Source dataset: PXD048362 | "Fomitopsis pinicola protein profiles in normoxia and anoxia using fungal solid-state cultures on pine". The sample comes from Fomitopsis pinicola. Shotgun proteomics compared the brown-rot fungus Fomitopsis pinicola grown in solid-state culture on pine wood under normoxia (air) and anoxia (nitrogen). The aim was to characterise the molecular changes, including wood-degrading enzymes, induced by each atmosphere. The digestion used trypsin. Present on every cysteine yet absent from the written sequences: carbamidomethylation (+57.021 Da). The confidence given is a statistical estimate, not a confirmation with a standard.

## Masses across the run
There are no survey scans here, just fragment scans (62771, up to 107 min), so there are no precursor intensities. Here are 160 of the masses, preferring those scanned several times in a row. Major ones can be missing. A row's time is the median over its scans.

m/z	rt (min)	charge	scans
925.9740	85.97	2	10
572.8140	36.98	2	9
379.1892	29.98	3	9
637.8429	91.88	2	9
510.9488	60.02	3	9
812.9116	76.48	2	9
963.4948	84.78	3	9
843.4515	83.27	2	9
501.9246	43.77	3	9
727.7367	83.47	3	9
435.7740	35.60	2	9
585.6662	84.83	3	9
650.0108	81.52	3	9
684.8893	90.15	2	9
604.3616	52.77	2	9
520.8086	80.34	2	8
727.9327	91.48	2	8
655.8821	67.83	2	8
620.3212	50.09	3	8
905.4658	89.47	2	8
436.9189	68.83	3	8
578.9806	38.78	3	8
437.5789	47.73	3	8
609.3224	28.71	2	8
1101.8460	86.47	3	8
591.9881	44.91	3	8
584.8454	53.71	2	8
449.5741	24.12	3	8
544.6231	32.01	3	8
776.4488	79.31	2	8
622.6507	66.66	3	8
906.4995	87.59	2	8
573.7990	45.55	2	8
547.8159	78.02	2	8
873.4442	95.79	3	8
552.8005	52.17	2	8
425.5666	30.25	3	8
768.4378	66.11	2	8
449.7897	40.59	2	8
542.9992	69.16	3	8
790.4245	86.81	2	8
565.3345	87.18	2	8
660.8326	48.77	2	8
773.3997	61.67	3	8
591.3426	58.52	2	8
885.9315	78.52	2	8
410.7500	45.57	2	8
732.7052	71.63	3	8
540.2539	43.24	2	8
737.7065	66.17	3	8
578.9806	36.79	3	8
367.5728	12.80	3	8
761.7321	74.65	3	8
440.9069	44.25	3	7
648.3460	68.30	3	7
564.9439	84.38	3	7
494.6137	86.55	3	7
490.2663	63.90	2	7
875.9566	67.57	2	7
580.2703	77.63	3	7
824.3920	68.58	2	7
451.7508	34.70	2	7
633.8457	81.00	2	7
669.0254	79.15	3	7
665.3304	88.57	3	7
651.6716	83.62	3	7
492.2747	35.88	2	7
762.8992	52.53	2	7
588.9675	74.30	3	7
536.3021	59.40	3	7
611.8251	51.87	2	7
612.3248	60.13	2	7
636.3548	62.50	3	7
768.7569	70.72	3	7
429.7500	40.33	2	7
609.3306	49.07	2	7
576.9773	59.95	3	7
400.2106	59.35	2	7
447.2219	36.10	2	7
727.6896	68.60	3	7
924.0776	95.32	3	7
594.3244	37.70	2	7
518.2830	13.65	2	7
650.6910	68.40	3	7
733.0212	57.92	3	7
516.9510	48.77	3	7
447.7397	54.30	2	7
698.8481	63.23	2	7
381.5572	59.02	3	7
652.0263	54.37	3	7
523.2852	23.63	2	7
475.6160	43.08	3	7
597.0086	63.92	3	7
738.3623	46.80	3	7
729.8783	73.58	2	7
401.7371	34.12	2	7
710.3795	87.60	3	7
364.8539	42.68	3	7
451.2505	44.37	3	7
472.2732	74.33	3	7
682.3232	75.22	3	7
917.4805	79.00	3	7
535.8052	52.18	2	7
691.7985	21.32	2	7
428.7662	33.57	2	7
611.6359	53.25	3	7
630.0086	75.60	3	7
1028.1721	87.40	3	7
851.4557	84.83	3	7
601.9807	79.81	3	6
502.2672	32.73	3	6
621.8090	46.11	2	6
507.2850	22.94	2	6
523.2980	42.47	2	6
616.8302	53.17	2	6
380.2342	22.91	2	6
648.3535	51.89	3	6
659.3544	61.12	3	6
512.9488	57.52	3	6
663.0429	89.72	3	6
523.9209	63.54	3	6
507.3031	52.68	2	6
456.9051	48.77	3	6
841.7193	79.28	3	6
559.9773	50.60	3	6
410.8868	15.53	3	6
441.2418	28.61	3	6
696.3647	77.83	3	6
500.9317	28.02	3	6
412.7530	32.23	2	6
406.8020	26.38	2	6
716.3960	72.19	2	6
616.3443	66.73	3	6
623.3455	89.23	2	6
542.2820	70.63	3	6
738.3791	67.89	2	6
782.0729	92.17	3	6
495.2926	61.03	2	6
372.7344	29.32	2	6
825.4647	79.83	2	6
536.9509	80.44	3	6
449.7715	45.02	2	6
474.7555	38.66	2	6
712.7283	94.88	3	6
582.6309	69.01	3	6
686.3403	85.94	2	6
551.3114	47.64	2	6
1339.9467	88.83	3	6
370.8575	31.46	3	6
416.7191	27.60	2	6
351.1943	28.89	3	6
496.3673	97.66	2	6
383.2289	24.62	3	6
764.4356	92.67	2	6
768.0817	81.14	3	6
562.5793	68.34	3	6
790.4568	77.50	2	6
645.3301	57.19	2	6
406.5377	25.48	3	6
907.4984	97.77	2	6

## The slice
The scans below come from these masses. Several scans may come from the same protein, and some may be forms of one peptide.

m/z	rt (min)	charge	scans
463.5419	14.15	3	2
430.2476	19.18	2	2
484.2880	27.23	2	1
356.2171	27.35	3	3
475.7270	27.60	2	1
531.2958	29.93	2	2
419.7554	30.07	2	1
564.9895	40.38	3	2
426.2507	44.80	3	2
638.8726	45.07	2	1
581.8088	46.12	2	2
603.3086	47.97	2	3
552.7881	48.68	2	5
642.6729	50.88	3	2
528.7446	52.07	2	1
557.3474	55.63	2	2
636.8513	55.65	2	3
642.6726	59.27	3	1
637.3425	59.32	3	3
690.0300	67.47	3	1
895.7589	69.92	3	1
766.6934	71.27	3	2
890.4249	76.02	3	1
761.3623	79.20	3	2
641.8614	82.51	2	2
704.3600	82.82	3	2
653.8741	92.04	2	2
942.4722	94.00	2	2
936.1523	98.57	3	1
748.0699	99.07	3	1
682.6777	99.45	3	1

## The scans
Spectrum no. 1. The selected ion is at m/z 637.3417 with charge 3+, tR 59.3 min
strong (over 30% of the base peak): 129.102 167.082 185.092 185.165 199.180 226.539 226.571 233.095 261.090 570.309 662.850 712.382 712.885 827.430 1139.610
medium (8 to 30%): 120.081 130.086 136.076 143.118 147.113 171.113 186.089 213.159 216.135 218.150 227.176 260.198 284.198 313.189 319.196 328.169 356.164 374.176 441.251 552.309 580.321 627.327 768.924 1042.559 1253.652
Peptide candidates:
1) EMIIVANPSKPFTYTAK | very strong
Protein: Polyketide synthase-like phosphopantetheine-binding domain-containing protein (FOMPIDRAFT_1026200, S8DLR4, Fomitopsis schrenkii)
What each peak is: 120.08 (imm F), 129.10 (y(1)-H2O), 130.09 (y(1)-NH3), 136.08 (imm Y), 143.12 (int. VA-CO), 147.11 (y(1)), 167.08 (int. PS-H2O), 171.11 (int. VA), 185.09 (int. PS), 185.17 (int. IV-CO), 186.09 (int. AN), 199.18 (int. II-CO), 213.16 (int. IV), 216.14 (int. SK), 218.15 (y(2)), 227.18 (int. II), 233.10 (a(2)), 261.09 (b(2)), 284.20 (int. IVA), 313.19 (int. PSK), 319.20 (y(3)), 356.16 (b(3)-H2O), 374.18 (b(3)), 570.31 (y(10)²⁺), 627.33 (y(11)²⁺), 662.85 (y(12)²⁺), 712.38 (y(13)²⁺), 712.89 (y(13)²⁺ M+1), 768.92 (y(14)²⁺), 827.43 (y(7)), 1042.56 (y(9)), 1139.61 (y(10)), 1253.65 (y(11))

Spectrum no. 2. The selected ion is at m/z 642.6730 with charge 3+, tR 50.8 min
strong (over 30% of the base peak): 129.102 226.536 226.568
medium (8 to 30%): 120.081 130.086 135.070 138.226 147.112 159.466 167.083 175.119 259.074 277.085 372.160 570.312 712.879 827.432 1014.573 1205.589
Against scan 1, this peptide measures about 15.99 Da heavier. The peaks in common include scan 1's y(1), y(7) and y(10)²⁺. Shifted by that mass: that scan's b(2) to 277.09.
Peptide candidates:
1) EM(ox)IIVANPSKPFTYTAK | strong
Protein: Polyketide synthase-like phosphopantetheine-binding domain-containing protein (FOMPIDRAFT_1026200, S8DLR4, Fomitopsis schrenkii)
What each peak is: 120.08 (imm F), 129.10 (y(1)-H2O), 130.09 (y(1)-NH3), 147.11 (y(1)), 259.07 (b(2)-H2O), 277.09 (b(2)), 372.16 (b(3)-H2O), 570.31 (y(10)²⁺), 827.43 (y(7))

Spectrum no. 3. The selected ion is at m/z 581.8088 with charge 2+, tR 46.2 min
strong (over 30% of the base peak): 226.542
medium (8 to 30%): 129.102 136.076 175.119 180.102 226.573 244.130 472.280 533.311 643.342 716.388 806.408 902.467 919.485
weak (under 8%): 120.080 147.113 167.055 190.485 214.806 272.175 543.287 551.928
Peptide candidates:
1) SGVLYGGGPLDK | strong
Protein: Polyketide synthase-like phosphopantetheine-binding domain-containing protein (FOMPIDRAFT_1026200, S8DLR4, Fomitopsis schrenkii)
What each peak is: 129.10 (y(1)-H2O), 136.08 (imm Y), 147.11 (y(1)), 244.13 (b(3)), 472.28 (y(4)), 643.34 (y(7)), 806.41 (y(8)), 902.47 (y(9)-NH3), 919.49 (y(9))

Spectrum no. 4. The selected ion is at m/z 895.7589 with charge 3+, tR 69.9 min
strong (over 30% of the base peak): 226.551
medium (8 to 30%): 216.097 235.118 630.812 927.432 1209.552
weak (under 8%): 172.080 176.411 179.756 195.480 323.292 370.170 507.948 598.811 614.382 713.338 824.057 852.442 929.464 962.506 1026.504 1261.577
Peptide candidates:
1) TNPGPLENMLNQDPHVQSSVM(ox)FGR isolated at M+1 | weak
Protein: Polyketide synthase-like phosphopantetheine-binding domain-containing protein (FOMPIDRAFT_1026200, S8DLR4, Fomitopsis schrenkii), if the peptide is right
What each peak is: 216.10 (b(2)), 370.17 (b(4)), 598.81 (y(11)-CH4SO²⁺), 630.81 (y(11)²⁺), 927.43 (y(8)), 962.51 (y(9)-CH4SO), 1026.50 (y(9))

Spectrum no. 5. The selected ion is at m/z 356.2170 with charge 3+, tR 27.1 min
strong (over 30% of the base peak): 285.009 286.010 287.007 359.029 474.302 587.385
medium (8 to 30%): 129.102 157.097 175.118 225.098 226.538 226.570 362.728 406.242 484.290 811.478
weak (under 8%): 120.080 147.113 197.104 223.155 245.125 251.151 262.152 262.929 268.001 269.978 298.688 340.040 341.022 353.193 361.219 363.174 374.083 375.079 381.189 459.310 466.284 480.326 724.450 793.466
Peptide candidates:
1) VGVSHILVSR | very strong
Protein: Polyketide synthase-like phosphopantetheine-binding domain-containing protein (FOMPIDRAFT_1026200, S8DLR4, Fomitopsis schrenkii)
What each peak is: 129.10 (a(2)), 157.10 (b(2)), 175.12 (y(1)), 245.13 (y(2)-NH3), 262.15 (y(2)), 361.22 (y(3)), 362.73 (y(6)²⁺), 381.19 (int. GVSH), 406.24 (y(7)²⁺), 474.30 (y(4)), 484.29 (y(9)²⁺), 587.39 (y(5)), 724.45 (y(6)), 793.47 (y(7)-H2O), 811.48 (y(7))

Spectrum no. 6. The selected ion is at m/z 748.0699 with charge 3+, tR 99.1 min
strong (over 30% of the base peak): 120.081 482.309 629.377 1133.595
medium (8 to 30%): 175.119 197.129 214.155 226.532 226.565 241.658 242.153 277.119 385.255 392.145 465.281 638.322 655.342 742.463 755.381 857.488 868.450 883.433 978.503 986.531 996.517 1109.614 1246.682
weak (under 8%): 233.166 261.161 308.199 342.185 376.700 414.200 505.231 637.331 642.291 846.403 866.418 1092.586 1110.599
Peptide candidates:
1) QLPTQSPMLLFEDLFPPLR | very strong
Protein: Polyketide synthase-like phosphopantetheine-binding domain-containing protein (FOMPIDRAFT_1026200, S8DLR4, Fomitopsis schrenkii)
What each peak is: 120.08 (imm F), 175.12 (y(1)), 214.16 (a(2)), 233.17 (int. LF-CO), 241.66 (y(4)²⁺), 242.15 (b(2)), 261.16 (int. LF), 277.12 (int. FE), 308.20 (int. PPL), 342.19 (int. PML), 385.26 (y(3)), 392.15 (int. FED), 414.20 (int. PTQS), 465.28 (y(4)-NH3), 482.31 (y(4)), 505.23 (int. LFED), 629.38 (y(5)), 637.33 (b(6)-H2O), 642.29 (int. PTQSPM), 655.34 (b(6)), 742.46 (y(6)), 857.49 (y(7)), 883.43 (b(8)), 978.50 (b(9)-H2O), 986.53 (y(8)), 996.52 (b(9)), 1092.59 (b(10)-NH3), 1133.60 (y(9)), 1246.68 (y(10))

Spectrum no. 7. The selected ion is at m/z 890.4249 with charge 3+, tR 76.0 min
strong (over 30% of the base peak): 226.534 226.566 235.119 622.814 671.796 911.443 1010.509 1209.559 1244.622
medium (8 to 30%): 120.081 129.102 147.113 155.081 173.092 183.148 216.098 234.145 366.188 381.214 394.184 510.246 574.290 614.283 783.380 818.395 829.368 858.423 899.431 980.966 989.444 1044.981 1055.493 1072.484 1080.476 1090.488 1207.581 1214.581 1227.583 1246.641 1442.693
Peptide candidates:
1) TNPGPLENMLNQDPHVQSSVMFGR isolated at M+1 | moderate
2) TNPGPLENMLN(deam)QDPHVQSSVMFGR | very weak
Protein: Polyketide synthase-like phosphopantetheine-binding domain-containing protein (FOMPIDRAFT_1026200, S8DLR4, Fomitopsis schrenkii)
What each peak is under the best match: 120.08 (imm F), 216.10 (b(2)), 510.25 (y(4)), 574.29 (y(10)²⁺), 622.81 (y(11)²⁺), 783.38 (y(7)), 818.40 (y(22)³⁺), 911.44 (y(8)), 1010.51 (y(9)), 1044.98 (y(18)²⁺), 1227.58 (y(11)-NH3), 1244.62 (y(11))

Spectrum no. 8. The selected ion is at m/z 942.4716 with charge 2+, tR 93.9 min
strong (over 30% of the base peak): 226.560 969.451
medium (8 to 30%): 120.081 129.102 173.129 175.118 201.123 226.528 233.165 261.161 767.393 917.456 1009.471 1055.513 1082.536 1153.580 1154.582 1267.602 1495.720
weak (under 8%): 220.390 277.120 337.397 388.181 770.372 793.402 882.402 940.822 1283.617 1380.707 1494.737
Peptide candidates:
1) LFEGGLNAISDGLQYMR | very strong
Protein: Enoyl reductase (ER) domain-containing protein (FOMPIDRAFT_1125780, S8E1Z0, Fomitopsis schrenkii)
What each peak is: 120.08 (imm F), 175.12 (y(1)), 233.17 (a(2)), 261.16 (b(2)), 767.39 (y(6)), 882.40 (y(7)), 969.45 (y(8)), 1082.54 (y(9)), 1153.58 (y(10)), 1267.60 (y(11)), 1380.71 (y(12)), 1494.74 (y(14))

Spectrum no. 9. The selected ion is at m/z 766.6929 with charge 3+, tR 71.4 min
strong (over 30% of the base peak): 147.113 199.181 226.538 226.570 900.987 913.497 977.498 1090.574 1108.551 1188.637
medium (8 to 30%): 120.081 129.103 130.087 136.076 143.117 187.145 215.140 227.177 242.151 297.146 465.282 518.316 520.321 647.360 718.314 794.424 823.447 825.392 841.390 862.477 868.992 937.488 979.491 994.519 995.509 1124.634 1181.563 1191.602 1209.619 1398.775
Peptide candidates:
1) QFTPHM(ox)VPYGDNTFELVMR | weak
Protein: Polyketide synthase-like phosphopantetheine-binding domain-containing protein (FOMPIDRAFT_1026200, S8DLR4, Fomitopsis schrenkii), if the peptide is right
What each peak is: 120.08 (imm F), 136.08 (imm Y), 297.15 (b(5)-H2O²⁺), 518.32 (y(4)), 647.36 (y(5)), 794.42 (y(6)), 1181.56 (y(10))
Likely interfering peptide: IITHPNFNGNTLDNDIM(ox)LIK (3+, m/z 767.06): 147.11 (y(1)), 227.18 (b(2)), 465.28 (b(4)), 823.45 (b(7)), 937.49 (b(8)), 977.50 (y(8)), 1090.57 (y(9)), 1108.55 (b(10))

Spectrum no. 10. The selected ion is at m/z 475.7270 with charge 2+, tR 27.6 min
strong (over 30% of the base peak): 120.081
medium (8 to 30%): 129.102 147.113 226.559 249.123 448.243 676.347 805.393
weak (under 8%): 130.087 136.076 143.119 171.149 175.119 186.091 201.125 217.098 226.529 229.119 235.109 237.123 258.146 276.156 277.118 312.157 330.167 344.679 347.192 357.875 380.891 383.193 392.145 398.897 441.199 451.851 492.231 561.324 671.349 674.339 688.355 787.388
Peptide candidates:
1) FDPVDETK | weak
Protein: Polyketide synthase-like phosphopantetheine-binding domain-containing protein (FOMPIDRAFT_1026200, S8DLR4, Fomitopsis schrenkii), if the peptide is right
What each peak is: 120.08 (imm F), 129.10 (y(1)-H2O), 130.09 (y(1)-NH3), 147.11 (y(1)), 235.11 (a(2)), 312.16 (int. DPV), 344.68 (y(6)²⁺), 441.20 (int. PVDE), 492.23 (y(4)), 688.36 (y(6))

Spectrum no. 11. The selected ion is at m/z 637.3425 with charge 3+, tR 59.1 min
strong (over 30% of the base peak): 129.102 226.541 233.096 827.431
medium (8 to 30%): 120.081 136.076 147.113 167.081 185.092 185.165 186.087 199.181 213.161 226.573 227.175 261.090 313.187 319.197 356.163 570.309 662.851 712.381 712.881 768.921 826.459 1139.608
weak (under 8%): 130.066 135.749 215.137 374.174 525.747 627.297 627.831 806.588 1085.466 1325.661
The same precursor as scan 1 and at about the same time. The peaks in common include scan 1's y(1), y(3), y(7), y(10), y(10)²⁺, y(12)²⁺, y(13)²⁺ and y(14)²⁺.
Peptide candidates:
1) EMIIVANPSKPFTYTAK | very strong
Protein: Polyketide synthase-like phosphopantetheine-binding domain-containing protein (FOMPIDRAFT_1026200, S8DLR4, Fomitopsis schrenkii)
What each peak is: 120.08 (imm F), 129.10 (y(1)-H2O), 136.08 (imm Y), 147.11 (y(1)), 167.08 (int. PS-H2O), 185.09 (int. PS), 185.17 (int. IV-CO), 186.09 (int. AN), 199.18 (int. II-CO), 213.16 (int. IV), 227.18 (int. II), 233.10 (a(2)), 261.09 (b(2)), 313.19 (int. PSK), 319.20 (y(3)), 356.16 (b(3)-H2O), 374.17 (b(3)), 570.31 (y(10)²⁺), 662.85 (y(12)²⁺), 712.38 (y(13)²⁺), 712.88 (y(13)²⁺ M+1), 768.92 (y(14)²⁺), 827.43 (y(7)), 1139.61 (y(10))

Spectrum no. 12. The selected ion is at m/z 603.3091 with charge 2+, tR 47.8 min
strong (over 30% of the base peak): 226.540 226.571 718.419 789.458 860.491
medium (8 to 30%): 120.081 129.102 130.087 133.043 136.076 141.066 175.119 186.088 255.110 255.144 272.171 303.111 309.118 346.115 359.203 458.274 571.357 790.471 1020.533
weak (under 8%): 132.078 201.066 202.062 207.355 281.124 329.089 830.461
Peptide candidates:
1) ANCAAFLVSPR | very strong
Protein: Polyketide synthase-like phosphopantetheine-binding domain-containing protein (FOMPIDRAFT_1026200, S8DLR4, Fomitopsis schrenkii)
What each peak is: 120.08 (imm F), 133.04 (imm C(cam)), 175.12 (y(1)), 186.09 (b(2)), 255.14 (y(2)-NH3), 272.17 (y(2)), 303.11 (int. CAA), 329.09 (b(3)-NH3), 346.12 (b(3)), 359.20 (y(3)), 458.27 (y(4)), 571.36 (y(5)), 718.42 (y(6)), 789.46 (y(7)), 860.49 (y(8)), 1020.53 (y(9))

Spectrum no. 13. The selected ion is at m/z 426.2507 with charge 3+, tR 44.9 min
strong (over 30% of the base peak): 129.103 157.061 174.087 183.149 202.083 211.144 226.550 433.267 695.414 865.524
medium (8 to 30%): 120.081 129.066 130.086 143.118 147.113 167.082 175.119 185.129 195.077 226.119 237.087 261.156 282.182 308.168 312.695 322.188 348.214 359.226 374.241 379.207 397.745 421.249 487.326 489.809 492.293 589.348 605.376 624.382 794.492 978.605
Peptide candidates:
1) NSPLAVAHLINK | very strong
Protein: Polyketide synthase-like phosphopantetheine-binding domain-containing protein (FOMPIDRAFT_1026200, S8DLR4, Fomitopsis schrenkii)
What each peak is: 129.10 (y(1)-H2O), 130.09 (y(1)-NH3), 147.11 (y(1)), 174.09 (a(2)), 183.15 (int. PL-CO), 185.13 (int. LA), 202.08 (b(2)), 211.14 (int. PL), 261.16 (y(2)), 282.18 (int. PLA), 312.70 (y(5)²⁺), 322.19 (int. AHL), 348.21 (y(6)²⁺), 359.23 (y(10)³⁺), 374.24 (y(3)), 379.21 (int. AVAH), 397.75 (y(7)²⁺), 433.27 (y(8)²⁺), 487.33 (y(4)), 489.81 (y(9)²⁺), 589.35 (int. PLAVAH), 624.38 (y(5)), 695.41 (y(6)), 794.49 (y(7)), 865.52 (y(8)), 978.61 (y(9))

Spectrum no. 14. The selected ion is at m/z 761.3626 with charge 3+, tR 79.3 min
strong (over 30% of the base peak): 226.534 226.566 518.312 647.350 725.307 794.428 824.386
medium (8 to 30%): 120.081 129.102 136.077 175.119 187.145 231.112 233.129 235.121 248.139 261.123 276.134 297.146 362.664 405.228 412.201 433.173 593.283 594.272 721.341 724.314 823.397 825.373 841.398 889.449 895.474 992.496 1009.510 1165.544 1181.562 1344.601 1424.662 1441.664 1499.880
Peptide candidates:
1) QFTPHMVPYGDNTFELVMR | very strong
Protein: Polyketide synthase-like phosphopantetheine-binding domain-containing protein (FOMPIDRAFT_1026200, S8DLR4, Fomitopsis schrenkii)
What each peak is: 120.08 (imm F), 136.08 (imm Y), 175.12 (y(1)), 233.13 (int. PY-CO), 235.12 (int. PH), 248.14 (a(2)), 261.12 (int. PY), 276.13 (b(2)), 297.15 (b(5)-H2O²⁺), 362.66 (b(6)-H2O²⁺), 405.23 (y(3)), 412.20 (b(7)-H2O²⁺), 433.17 (int. PYGD), 518.31 (y(4)), 593.28 (b(5)-H2O), 594.27 (b(5)-NH3), 647.35 (y(5)), 721.34 (y(12)²⁺), 724.31 (b(6)-H2O), 725.31 (b(6)-NH3), 794.43 (y(6)), 823.40 (b(7)-H2O), 824.39 (b(7)-NH3), 841.40 (b(7)), 895.47 (y(7)), 992.50 (y(8)-NH3), 1009.51 (y(8)), 1181.56 (y(10)), 1424.66 (y(12)-NH3), 1441.66 (y(12))

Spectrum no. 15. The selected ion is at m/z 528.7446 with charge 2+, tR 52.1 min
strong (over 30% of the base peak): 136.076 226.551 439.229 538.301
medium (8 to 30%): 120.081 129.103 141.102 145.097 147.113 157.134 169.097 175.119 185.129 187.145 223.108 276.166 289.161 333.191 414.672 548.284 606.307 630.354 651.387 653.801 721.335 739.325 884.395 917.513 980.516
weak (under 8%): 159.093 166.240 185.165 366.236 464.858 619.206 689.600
Peptide candidates:
1) ATYDLCWK | very strong
Protein: Enoyl reductase (ER) domain-containing protein (FOMPIDRAFT_1125780, S8E1Z0, Fomitopsis schrenkii)
What each peak is: 129.10 (y(1)-H2O), 136.08 (imm Y), 145.10 (a(2)), 147.11 (y(1)), 159.09 (imm W), 333.19 (y(2)), 606.31 (y(4)), 721.34 (y(5)), 884.40 (y(6))

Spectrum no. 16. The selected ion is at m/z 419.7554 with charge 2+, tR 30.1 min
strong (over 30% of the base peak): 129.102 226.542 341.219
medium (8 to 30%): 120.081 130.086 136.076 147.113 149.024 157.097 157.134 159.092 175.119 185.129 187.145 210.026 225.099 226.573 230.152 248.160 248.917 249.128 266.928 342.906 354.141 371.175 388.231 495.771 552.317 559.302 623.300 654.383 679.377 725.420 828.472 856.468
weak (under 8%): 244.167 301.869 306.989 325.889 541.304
Peptide candidates:
1) LALAEPPK | very strong
Protein: Enoyl reductase (ER) domain-containing protein (FOMPIDRAFT_1125780, S8E1Z0, Fomitopsis schrenkii)
What each peak is: 129.10 (y(1)-H2O), 130.09 (y(1)-NH3), 147.11 (y(1)), 157.13 (a(2)), 185.13 (b(2)), 244.17 (y(2)), 341.22 (y(3)), 541.30 (y(5)), 654.38 (y(6)), 725.42 (y(7))

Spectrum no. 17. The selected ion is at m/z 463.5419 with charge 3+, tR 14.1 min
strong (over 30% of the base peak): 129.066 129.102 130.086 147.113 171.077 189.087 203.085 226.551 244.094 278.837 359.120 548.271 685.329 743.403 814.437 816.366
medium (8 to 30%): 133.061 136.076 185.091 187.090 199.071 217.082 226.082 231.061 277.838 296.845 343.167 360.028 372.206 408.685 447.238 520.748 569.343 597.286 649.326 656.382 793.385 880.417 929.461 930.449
Peptide candidates:
1) TDDQIMHNTGEK | very strong
Protein: Polyketide synthase-like phosphopantetheine-binding domain-containing protein (FOMPIDRAFT_1026200, S8DLR4, Fomitopsis schrenkii)
What each peak is: 129.10 (y(1)-H2O), 130.09 (y(1)-NH3), 147.11 (y(1)), 189.09 (a(2)), 199.07 (b(2)-H2O), 217.08 (b(2)), 343.17 (y(6)²⁺), 359.12 (int. DDQ), 408.69 (y(7)²⁺), 520.75 (y(9)-NH3²⁺), 548.27 (y(5)), 685.33 (y(6)), 816.37 (y(7)), 929.46 (y(8))
Likely interfering peptide: M(ox)MMTSGSTTHYK (3+, m/z 464.20): 447.24 (y(3)), 649.33 (y(5)), 793.39 (y(7)), 880.42 (y(8))

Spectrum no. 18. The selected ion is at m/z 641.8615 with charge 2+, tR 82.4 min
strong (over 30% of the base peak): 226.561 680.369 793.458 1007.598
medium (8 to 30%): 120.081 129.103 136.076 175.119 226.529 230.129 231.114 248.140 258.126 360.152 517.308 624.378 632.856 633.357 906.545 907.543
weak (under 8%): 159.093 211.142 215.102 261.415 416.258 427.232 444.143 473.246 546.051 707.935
Peptide candidates:
1) QFTLLYTALGR | very strong
Protein: Enoyl reductase (ER) domain-containing protein (FOMPIDRAFT_1125780, S8E1Z0, Fomitopsis schrenkii)
What each peak is: 120.08 (imm F), 136.08 (imm Y), 175.12 (y(1)), 248.14 (a(2)), 258.13 (b(2)-H2O), 360.15 (b(3)-NH3), 416.26 (y(4)), 473.25 (b(4)-NH3), 517.31 (y(5)), 632.86 (p-H2O²⁺), 633.36 (p-NH3²⁺), 680.37 (y(6)), 793.46 (y(7)), 906.55 (y(8)), 1007.60 (y(9))

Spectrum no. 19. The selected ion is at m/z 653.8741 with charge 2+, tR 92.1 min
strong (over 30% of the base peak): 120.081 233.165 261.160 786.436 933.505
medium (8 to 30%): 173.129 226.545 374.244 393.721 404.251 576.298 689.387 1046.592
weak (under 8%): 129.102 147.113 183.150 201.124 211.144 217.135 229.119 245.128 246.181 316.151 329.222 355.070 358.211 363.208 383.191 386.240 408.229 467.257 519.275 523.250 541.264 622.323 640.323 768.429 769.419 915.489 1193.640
Peptide candidates:
1) LFLFPLGDGTVK | very strong
Protein: Polyketide synthase-like phosphopantetheine-binding domain-containing protein (FOMPIDRAFT_1026200, S8DLR4, Fomitopsis schrenkii)
What each peak is: 120.08 (imm F), 129.10 (y(1)-H2O), 147.11 (y(1)), 173.13 (int. TV-CO), 183.15 (int. PL-CO), 201.12 (int. TV), 211.14 (int. PL), 217.14 (int. FP-CO), 233.17 (a(2)), 245.13 (int. FP), 246.18 (y(2)), 261.16 (b(2)), 329.22 (y(3)-H2O), 358.21 (int. LFP), 374.24 (b(3)), 383.19 (int. PLGD), 386.24 (y(4)-H2O), 393.72 (y(8)²⁺), 404.25 (y(4)), 408.23 (int. FLF), 467.26 (y(9)²⁺), 519.28 (y(5)), 541.26 (int. PLGDGT), 576.30 (y(6)), 689.39 (y(7)), 768.43 (y(8)-H2O), 786.44 (y(8)), 915.49 (y(9)-H2O), 933.51 (y(9)), 1046.59 (y(10))

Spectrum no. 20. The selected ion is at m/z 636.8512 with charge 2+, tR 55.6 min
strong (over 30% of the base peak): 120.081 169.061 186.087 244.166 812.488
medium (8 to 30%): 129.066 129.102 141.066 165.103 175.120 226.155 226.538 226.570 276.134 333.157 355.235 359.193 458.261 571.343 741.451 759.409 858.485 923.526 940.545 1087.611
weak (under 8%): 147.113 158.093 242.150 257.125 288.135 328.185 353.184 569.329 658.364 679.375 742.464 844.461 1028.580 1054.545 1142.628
Peptide candidates:
1) GQFQAGILVDPK | strong
2) GQFQAGIIVDPK | very weak
Protein: Polyketide synthase-like phosphopantetheine-binding domain-containing protein (FOMPIDRAFT_1026200, S8DLR4, Fomitopsis schrenkii)
What each peak is under the best match: 120.08 (imm F), 129.07 (int. AG), 129.10 (y(1)-H2O), 147.11 (y(1)), 158.09 (a(2)), 169.06 (b(2)-NH3), 186.09 (b(2)), 226.16 (y(2)-H2O), 242.15 (int. AGI), 244.17 (y(2)), 257.13 (int. QAG), 276.13 (int. QF), 328.19 (int. LVD), 333.16 (b(3)), 355.24 (int. AGIL), 359.19 (y(3)), 458.26 (y(4)), 571.34 (y(5)), 741.45 (y(7)), 812.49 (y(8)), 923.53 (y(9)-NH3), 940.55 (y(9)), 1087.61 (y(10))

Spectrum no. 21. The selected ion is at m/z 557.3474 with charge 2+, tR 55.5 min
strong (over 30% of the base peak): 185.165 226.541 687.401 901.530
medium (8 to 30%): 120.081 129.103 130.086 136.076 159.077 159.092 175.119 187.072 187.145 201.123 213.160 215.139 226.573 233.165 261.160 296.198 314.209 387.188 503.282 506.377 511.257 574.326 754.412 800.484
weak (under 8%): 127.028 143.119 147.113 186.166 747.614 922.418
Peptide candidates:
1) LVTILAVQEK | very strong
Protein: Enoyl reductase (ER) domain-containing protein (FOMPIDRAFT_1125780, S8E1Z0, Fomitopsis schrenkii)
What each peak is: 129.10 (y(1)-H2O), 130.09 (y(1)-NH3), 147.11 (y(1)), 185.17 (a(2)), 187.15 (int. TI-CO), 201.12 (int. VT), 213.16 (b(2)), 215.14 (int. TI), 296.20 (b(3)-H2O), 314.21 (b(3)), 387.19 (y(3)-NH3), 503.28 (y(4)), 574.33 (y(5)), 687.40 (y(6)), 800.48 (y(7)), 901.53 (y(8))

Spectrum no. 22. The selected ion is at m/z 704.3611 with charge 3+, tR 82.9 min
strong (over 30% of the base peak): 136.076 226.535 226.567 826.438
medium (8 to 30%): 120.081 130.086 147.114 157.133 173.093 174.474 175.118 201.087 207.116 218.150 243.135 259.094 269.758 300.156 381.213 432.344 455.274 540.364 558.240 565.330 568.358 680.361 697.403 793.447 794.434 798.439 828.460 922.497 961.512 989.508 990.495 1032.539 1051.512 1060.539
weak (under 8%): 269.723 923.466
Peptide candidates:
1) RQAVIEEYAEEIDALYAK | very strong
Protein: Polyketide synthase-like phosphopantetheine-binding domain-containing protein (FOMPIDRAFT_1026200, S8DLR4, Fomitopsis schrenkii)
What each peak is: 130.09 (y(1)-NH3), 136.08 (imm Y), 147.11 (y(1)), 173.09 (int. AE-CO), 201.09 (int. AE), 218.15 (y(2)), 243.14 (int. IE), 259.09 (int. EE), 300.16 (int. IDA), 381.21 (y(3)), 455.27 (b(4)), 540.36 (a(5)), 565.33 (y(5)), 568.36 (b(5)), 680.36 (y(6)), 697.40 (b(6)), 793.45 (y(7)), 826.44 (b(7)), 922.50 (y(8)), 961.51 (a(8)), 989.51 (b(8)), 1051.51 (y(9)), 1060.54 (b(9))

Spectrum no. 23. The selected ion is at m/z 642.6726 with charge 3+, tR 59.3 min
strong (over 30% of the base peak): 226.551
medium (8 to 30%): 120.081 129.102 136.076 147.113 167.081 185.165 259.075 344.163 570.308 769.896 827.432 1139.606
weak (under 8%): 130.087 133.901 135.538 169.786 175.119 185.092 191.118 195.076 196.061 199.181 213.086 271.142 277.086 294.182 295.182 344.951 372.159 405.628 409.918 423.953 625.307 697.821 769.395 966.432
The same precursor as scan 2, but 8 min later. Recurring here: that scan's b(2), y(1), y(7) and y(10)²⁺.
Peptide candidates:
1) EM(ox)IIVANPSKPFTYTAK | strong
Protein: Polyketide synthase-like phosphopantetheine-binding domain-containing protein (FOMPIDRAFT_1026200, S8DLR4, Fomitopsis schrenkii)
What each peak is: 120.08 (imm F), 129.10 (y(1)-H2O), 130.09 (y(1)-NH3), 136.08 (imm Y), 147.11 (y(1)), 213.09 (b(2)-CH4SO), 259.08 (b(2)-H2O), 277.09 (b(2)), 372.16 (b(3)-H2O), 570.31 (y(10)²⁺), 769.40 (b(7)-H2O), 827.43 (y(7)), 1139.61 (y(10))

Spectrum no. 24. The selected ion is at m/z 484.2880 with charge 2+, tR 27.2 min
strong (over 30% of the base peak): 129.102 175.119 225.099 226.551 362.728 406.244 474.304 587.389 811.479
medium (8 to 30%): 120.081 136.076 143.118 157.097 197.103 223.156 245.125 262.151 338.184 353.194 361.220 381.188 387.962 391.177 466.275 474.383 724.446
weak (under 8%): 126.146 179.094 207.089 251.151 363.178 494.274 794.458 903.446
Relative to scan 5, this peptide measures about 99.07 Da lighter. Shared peaks include scan 5's y(2), y(3), y(4), y(5), y(6), y(6)²⁺, y(7) and y(7)²⁺.
Peptide candidates:
1) GVSHILVSR | very strong
Protein: Polyketide synthase-like phosphopantetheine-binding domain-containing protein (FOMPIDRAFT_1026200, S8DLR4, Fomitopsis schrenkii)
What each peak is: 129.10 (a(2)), 157.10 (b(2)), 175.12 (y(1)), 197.10 (int. SH-CO), 207.09 (int. SH-H2O), 223.16 (int. HI-CO), 225.10 (int. SH), 245.13 (y(2)-NH3), 251.15 (int. HI), 262.15 (y(2)), 338.18 (int. SHI), 353.19 (a(4)), 361.22 (y(3)), 362.73 (y(6)²⁺), 363.18 (b(4)-H2O), 381.19 (b(4)), 406.24 (y(7)²⁺), 466.28 (a(5)), 474.30 (y(4)), 494.27 (b(5)), 587.39 (y(5)), 724.45 (y(6)), 794.46 (y(7)-NH3), 811.48 (y(7))

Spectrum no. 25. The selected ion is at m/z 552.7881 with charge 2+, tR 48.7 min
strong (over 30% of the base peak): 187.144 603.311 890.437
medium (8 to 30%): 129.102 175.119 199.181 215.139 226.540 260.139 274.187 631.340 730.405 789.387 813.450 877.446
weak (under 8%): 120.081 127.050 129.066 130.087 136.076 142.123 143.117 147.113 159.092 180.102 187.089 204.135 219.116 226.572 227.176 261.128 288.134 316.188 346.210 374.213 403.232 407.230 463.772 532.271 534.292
Peptide candidates:
1) TITWAEEVR | very strong
Protein: Polyketide synthase-like phosphopantetheine-binding domain-containing protein (FOMPIDRAFT_1026200, S8DLR4, Fomitopsis schrenkii)
What each peak is: 159.09 (imm W), 175.12 (y(1)), 187.14 (a(2)), 215.14 (b(2)), 260.14 (int. TW-CO), 274.19 (y(2)), 288.13 (int. TW), 316.19 (b(3)), 403.23 (y(3)), 532.27 (y(4)), 603.31 (y(5)), 789.39 (y(6)), 890.44 (y(7))

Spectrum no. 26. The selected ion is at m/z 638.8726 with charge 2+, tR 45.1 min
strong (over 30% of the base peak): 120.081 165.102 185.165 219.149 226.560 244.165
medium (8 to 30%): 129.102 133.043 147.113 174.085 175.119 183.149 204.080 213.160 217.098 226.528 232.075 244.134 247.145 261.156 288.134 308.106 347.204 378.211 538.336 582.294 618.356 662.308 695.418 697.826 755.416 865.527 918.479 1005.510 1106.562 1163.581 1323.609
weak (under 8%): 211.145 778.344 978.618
The same neutral mass as scan 13, in a different charge state and at about the same time. Recurring here: scan 13's y(1), y(2), y(6), y(8) and y(9).
Peptide candidates:
1) NSPLAVAHLINK | strong
Protein: Polyketide synthase-like phosphopantetheine-binding domain-containing protein (FOMPIDRAFT_1026200, S8DLR4, Fomitopsis schrenkii)
What each peak is: 129.10 (y(1)-H2O), 147.11 (y(1)), 174.09 (a(2)), 261.16 (y(2)), 538.34 (y(10)²⁺), 695.42 (y(6)), 865.53 (y(8)), 978.62 (y(9))
Likely interfering peptide: IVFCACGTSYHSAIATR (3+, m/z 638.64): 175.12 (y(1)), 213.16 (b(2)), 347.20 (y(3)), 618.36 (y(6)), 755.42 (y(7)), 918.48 (y(8)), 1005.51 (y(9)), 1106.56 (y(10)), 1163.58 (y(11)), 1323.61 (y(12))

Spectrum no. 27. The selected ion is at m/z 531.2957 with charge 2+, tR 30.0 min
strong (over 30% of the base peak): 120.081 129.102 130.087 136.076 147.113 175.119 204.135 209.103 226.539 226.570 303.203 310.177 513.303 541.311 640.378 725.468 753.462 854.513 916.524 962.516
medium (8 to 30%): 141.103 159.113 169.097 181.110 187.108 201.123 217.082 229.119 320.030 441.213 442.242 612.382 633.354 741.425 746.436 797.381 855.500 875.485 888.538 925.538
Peptide candidates:
1) VSELNATSLK | very strong
Protein: Enoyl reductase (ER) domain-containing protein (FOMPIDRAFT_1125780, S8E1Z0, Fomitopsis schrenkii)
What each peak is: 129.10 (y(1)-H2O), 130.09 (y(1)-NH3), 147.11 (y(1)), 159.11 (a(2)), 169.10 (b(2)-H2O), 187.11 (b(2)), 633.35 (y(6)), 746.44 (y(7)), 875.49 (y(8)), 962.52 (y(9))
Likely interfering peptide: RGVEVVLYK (2+, m/z 531.82): 310.18 (y(2)), 442.24 (b(4)), 541.31 (b(5)), 640.38 (b(6)), 753.46 (b(7)), 916.52 (b(8))

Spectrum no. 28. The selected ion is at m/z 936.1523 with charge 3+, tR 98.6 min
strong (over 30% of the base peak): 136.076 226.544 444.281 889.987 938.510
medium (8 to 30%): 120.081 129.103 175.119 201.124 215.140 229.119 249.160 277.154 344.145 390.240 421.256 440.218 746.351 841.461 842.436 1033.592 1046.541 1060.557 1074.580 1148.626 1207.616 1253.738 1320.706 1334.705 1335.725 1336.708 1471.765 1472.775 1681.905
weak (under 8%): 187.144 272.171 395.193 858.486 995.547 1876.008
Peptide candidates:
1) VEDSTQASIPPPLHWDLVTALDFVR | strong
Protein: Polyketide synthase-like phosphopantetheine-binding domain-containing protein (FOMPIDRAFT_1026200, S8DLR4, Fomitopsis schrenkii)
What each peak is: 120.08 (imm F), 175.12 (y(1)), 201.12 (a(2)), 229.12 (b(2)), 344.15 (b(3)), 421.26 (y(3)), 841.46 (y(14)²⁺), 889.99 (y(15)²⁺), 938.51 (y(16)²⁺), 1033.59 (y(9)), 1148.63 (y(10)), 1334.71 (y(11)), 1471.77 (y(12)), 1472.78 (y(12) M+1), 1681.91 (y(14)), 1876.01 (y(16))

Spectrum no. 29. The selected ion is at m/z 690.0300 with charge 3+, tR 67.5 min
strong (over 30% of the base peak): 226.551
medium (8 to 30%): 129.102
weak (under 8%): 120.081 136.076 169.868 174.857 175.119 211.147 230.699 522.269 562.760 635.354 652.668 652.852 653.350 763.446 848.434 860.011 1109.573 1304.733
Peptide candidates:
1) LPYKFDPVDETKLAEFR | strong
Protein: Polyketide synthase-like phosphopantetheine-binding domain-containing protein (FOMPIDRAFT_1026200, S8DLR4, Fomitopsis schrenkii)
What each peak is: 120.08 (imm F), 136.08 (imm Y), 175.12 (y(1)), 211.15 (b(2)), 522.27 (y(4)), 635.35 (y(5)), 652.85 (y(11)²⁺), 653.35 (y(11)²⁺ M+1), 763.45 (y(6))

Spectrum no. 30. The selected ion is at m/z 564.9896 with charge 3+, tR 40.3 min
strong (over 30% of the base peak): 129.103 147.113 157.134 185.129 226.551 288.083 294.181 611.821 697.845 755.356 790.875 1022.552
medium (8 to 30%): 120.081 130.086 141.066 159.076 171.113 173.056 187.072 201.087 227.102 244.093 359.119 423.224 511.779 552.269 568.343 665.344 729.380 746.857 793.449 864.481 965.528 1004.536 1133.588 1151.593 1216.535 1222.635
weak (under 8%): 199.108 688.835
Peptide candidates:
1) TPELVATGEVKPNPIK | weak
Protein: Enoyl reductase (ER) domain-containing protein (FOMPIDRAFT_1125780, S8E1Z0, Fomitopsis schrenkii), if the peptide is right
What each peak is: 129.10 (y(1)-H2O), 130.09 (y(1)-NH3), 147.11 (y(1)), 171.11 (a(2)), 199.11 (b(2)), 423.22 (b(4)-H2O), 568.34 (y(5))
Likely interfering peptide: IADGDAEGTAKLEEFK (3+, m/z 565.28): 185.13 (b(2)), 294.18 (y(2)), 552.27 (y(4)), 793.45 (y(6)), 864.48 (y(7)), 965.53 (y(8)), 1022.55 (y(9)), 1151.59 (y(10)), 1222.64 (y(11))

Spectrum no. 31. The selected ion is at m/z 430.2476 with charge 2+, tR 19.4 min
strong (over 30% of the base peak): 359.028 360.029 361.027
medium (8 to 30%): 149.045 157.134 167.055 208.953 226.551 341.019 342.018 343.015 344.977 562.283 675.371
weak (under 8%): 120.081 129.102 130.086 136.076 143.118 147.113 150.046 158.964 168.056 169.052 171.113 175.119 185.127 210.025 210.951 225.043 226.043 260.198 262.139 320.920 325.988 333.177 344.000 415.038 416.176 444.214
Peptide candidates:
1) ALITQADK | strong
Protein: Enoyl reductase (ER) domain-containing protein (FOMPIDRAFT_1125780, S8E1Z0, Fomitopsis schrenkii)
What each peak is: 129.10 (y(1)-H2O), 130.09 (y(1)-NH3), 147.11 (y(1)), 157.13 (a(2)), 185.13 (b(2)), 262.14 (y(2)), 333.18 (y(3)), 444.21 (y(4)-NH3), 562.28 (y(5)), 675.37 (y(6))

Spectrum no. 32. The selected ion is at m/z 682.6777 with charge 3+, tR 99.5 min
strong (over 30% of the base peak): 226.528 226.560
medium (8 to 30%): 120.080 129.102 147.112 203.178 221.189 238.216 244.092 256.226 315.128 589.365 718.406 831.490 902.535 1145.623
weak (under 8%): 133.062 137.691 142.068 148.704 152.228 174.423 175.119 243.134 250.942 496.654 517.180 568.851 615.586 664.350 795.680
Peptide candidates:
1) DQAMQDLVNEALDILTTR | strong
Protein: Polyketide synthase-like phosphopantetheine-binding domain-containing protein (FOMPIDRAFT_1026200, S8DLR4, Fomitopsis schrenkii)
What each peak is: 175.12 (y(1)), 244.09 (b(2)), 315.13 (b(3)), 718.41 (y(6)), 831.49 (y(7)), 902.54 (y(8)), 1145.62 (y(10))

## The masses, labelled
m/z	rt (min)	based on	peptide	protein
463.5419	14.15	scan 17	TDDQIMHNTGEK	Polyketide synthase-like phosphopantetheine-binding domain-containing protein (S8DLR4)
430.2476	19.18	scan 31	ALITQADK	Enoyl reductase (ER) domain-containing protein (S8E1Z0)
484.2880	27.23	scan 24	GVSHILVSR	Polyketide synthase-like phosphopantetheine-binding domain-containing protein (S8DLR4)
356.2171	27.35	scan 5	VGVSHILVSR	Polyketide synthase-like phosphopantetheine-binding domain-containing protein (S8DLR4)
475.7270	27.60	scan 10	FDPVDETK (only a guess)	Polyketide synthase-like phosphopantetheine-binding domain-containing protein (S8DLR4), if the peptide is right
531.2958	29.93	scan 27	VSELNATSLK	Enoyl reductase (ER) domain-containing protein (S8E1Z0)
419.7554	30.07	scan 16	LALAEPPK	Enoyl reductase (ER) domain-containing protein (S8E1Z0)
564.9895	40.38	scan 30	TPELVATGEVKPNPIK (uncertain)	Enoyl reductase (ER) domain-containing protein (S8E1Z0), if the peptide is right
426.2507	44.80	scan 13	NSPLAVAHLINK	Polyketide synthase-like phosphopantetheine-binding domain-containing protein (S8DLR4)
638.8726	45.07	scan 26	NSPLAVAHLINK	Polyketide synthase-like phosphopantetheine-binding domain-containing protein (S8DLR4)
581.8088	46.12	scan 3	SGVLYGGGPLDK	Polyketide synthase-like phosphopantetheine-binding domain-containing protein (S8DLR4)
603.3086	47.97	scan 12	ANCAAFLVSPR	Polyketide synthase-like phosphopantetheine-binding domain-containing protein (S8DLR4)
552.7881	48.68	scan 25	TITWAEEVR	Polyketide synthase-like phosphopantetheine-binding domain-containing protein (S8DLR4)
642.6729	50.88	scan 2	EM(ox)IIVANPSKPFTYTAK	Polyketide synthase-like phosphopantetheine-binding domain-containing protein (S8DLR4)
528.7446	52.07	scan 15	ATYDLCWK	Enoyl reductase (ER) domain-containing protein (S8E1Z0)
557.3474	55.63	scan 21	LVTILAVQEK	Enoyl reductase (ER) domain-containing protein (S8E1Z0)
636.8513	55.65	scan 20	GQFQAGILVDPK	Polyketide synthase-like phosphopantetheine-binding domain-containing protein (S8DLR4)
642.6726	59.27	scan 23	EM(ox)IIVANPSKPFTYTAK	Polyketide synthase-like phosphopantetheine-binding domain-containing protein (S8DLR4)
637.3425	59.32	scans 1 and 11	EMIIVANPSKPFTYTAK	Polyketide synthase-like phosphopantetheine-binding domain-containing protein (S8DLR4)
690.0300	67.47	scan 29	LPYKFDPVDETKLAEFR	Polyketide synthase-like phosphopantetheine-binding domain-containing protein (S8DLR4)
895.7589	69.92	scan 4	TNPGPLENMLNQDPHVQSSVM(ox)FGR isolated at M+1 (uncertain)	Polyketide synthase-like phosphopantetheine-binding domain-containing protein (S8DLR4), if the peptide is right
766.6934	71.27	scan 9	QFTPHM(ox)VPYGDNTFELVMR (uncertain)	Polyketide synthase-like phosphopantetheine-binding domain-containing protein (S8DLR4), if the peptide is right
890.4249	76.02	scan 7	TNPGPLENMLNQDPHVQSSVMFGR isolated at M+1 (uncertain)	Polyketide synthase-like phosphopantetheine-binding domain-containing protein (S8DLR4)
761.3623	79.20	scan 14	QFTPHMVPYGDNTFELVMR	Polyketide synthase-like phosphopantetheine-binding domain-containing protein (S8DLR4)
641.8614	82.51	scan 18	QFTLLYTALGR	Enoyl reductase (ER) domain-containing protein (S8E1Z0)
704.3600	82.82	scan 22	RQAVIEEYAEEIDALYAK	Polyketide synthase-like phosphopantetheine-binding domain-containing protein (S8DLR4)
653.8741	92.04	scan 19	LFLFPLGDGTVK	Polyketide synthase-like phosphopantetheine-binding domain-containing protein (S8DLR4)
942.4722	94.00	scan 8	LFEGGLNAISDGLQYMR	Enoyl reductase (ER) domain-containing protein (S8E1Z0)
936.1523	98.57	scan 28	VEDSTQASIPPPLHWDLVTALDFVR	Polyketide synthase-like phosphopantetheine-binding domain-containing protein (S8DLR4)
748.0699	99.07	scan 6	QLPTQSPMLLFEDLFPPLR	Polyketide synthase-like phosphopantetheine-binding domain-containing protein (S8DLR4)
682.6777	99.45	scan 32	DQAMQDLVNEALDILTTR	Polyketide synthase-like phosphopantetheine-binding domain-containing protein (S8DLR4)

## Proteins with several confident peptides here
- Scans 1, 2, 3, 5, 6, 7, 11, 12, 13, 14, 17, 19, 20, 22, 23, 24, 25, 26, 28, 29 and 32: 17 peptides of Polyketide synthase-like phosphopantetheine-binding domain-containing protein (FOMPIDRAFT_1026200, S8DLR4, Fomitopsis schrenkii). These scans cover residues 49-69, 115-165, 170-188, 327-338, 383-401, 443-507, 530-546 and 551-593 of its 1080 residues. Scans 4, 9 and 10 may belong here too.
- Scans 8, 15, 16, 18, 21, 27 and 31: 7 peptides of Enoyl reductase (ER) domain-containing protein (FOMPIDRAFT_1125780, S8E1Z0, Fomitopsis schrenkii). These scans cover residues 3-10, 69-78, 104-111, 142-149, 248-257, 268-278 and 319-335 of its 349 residues. Scan 30 may belong here too.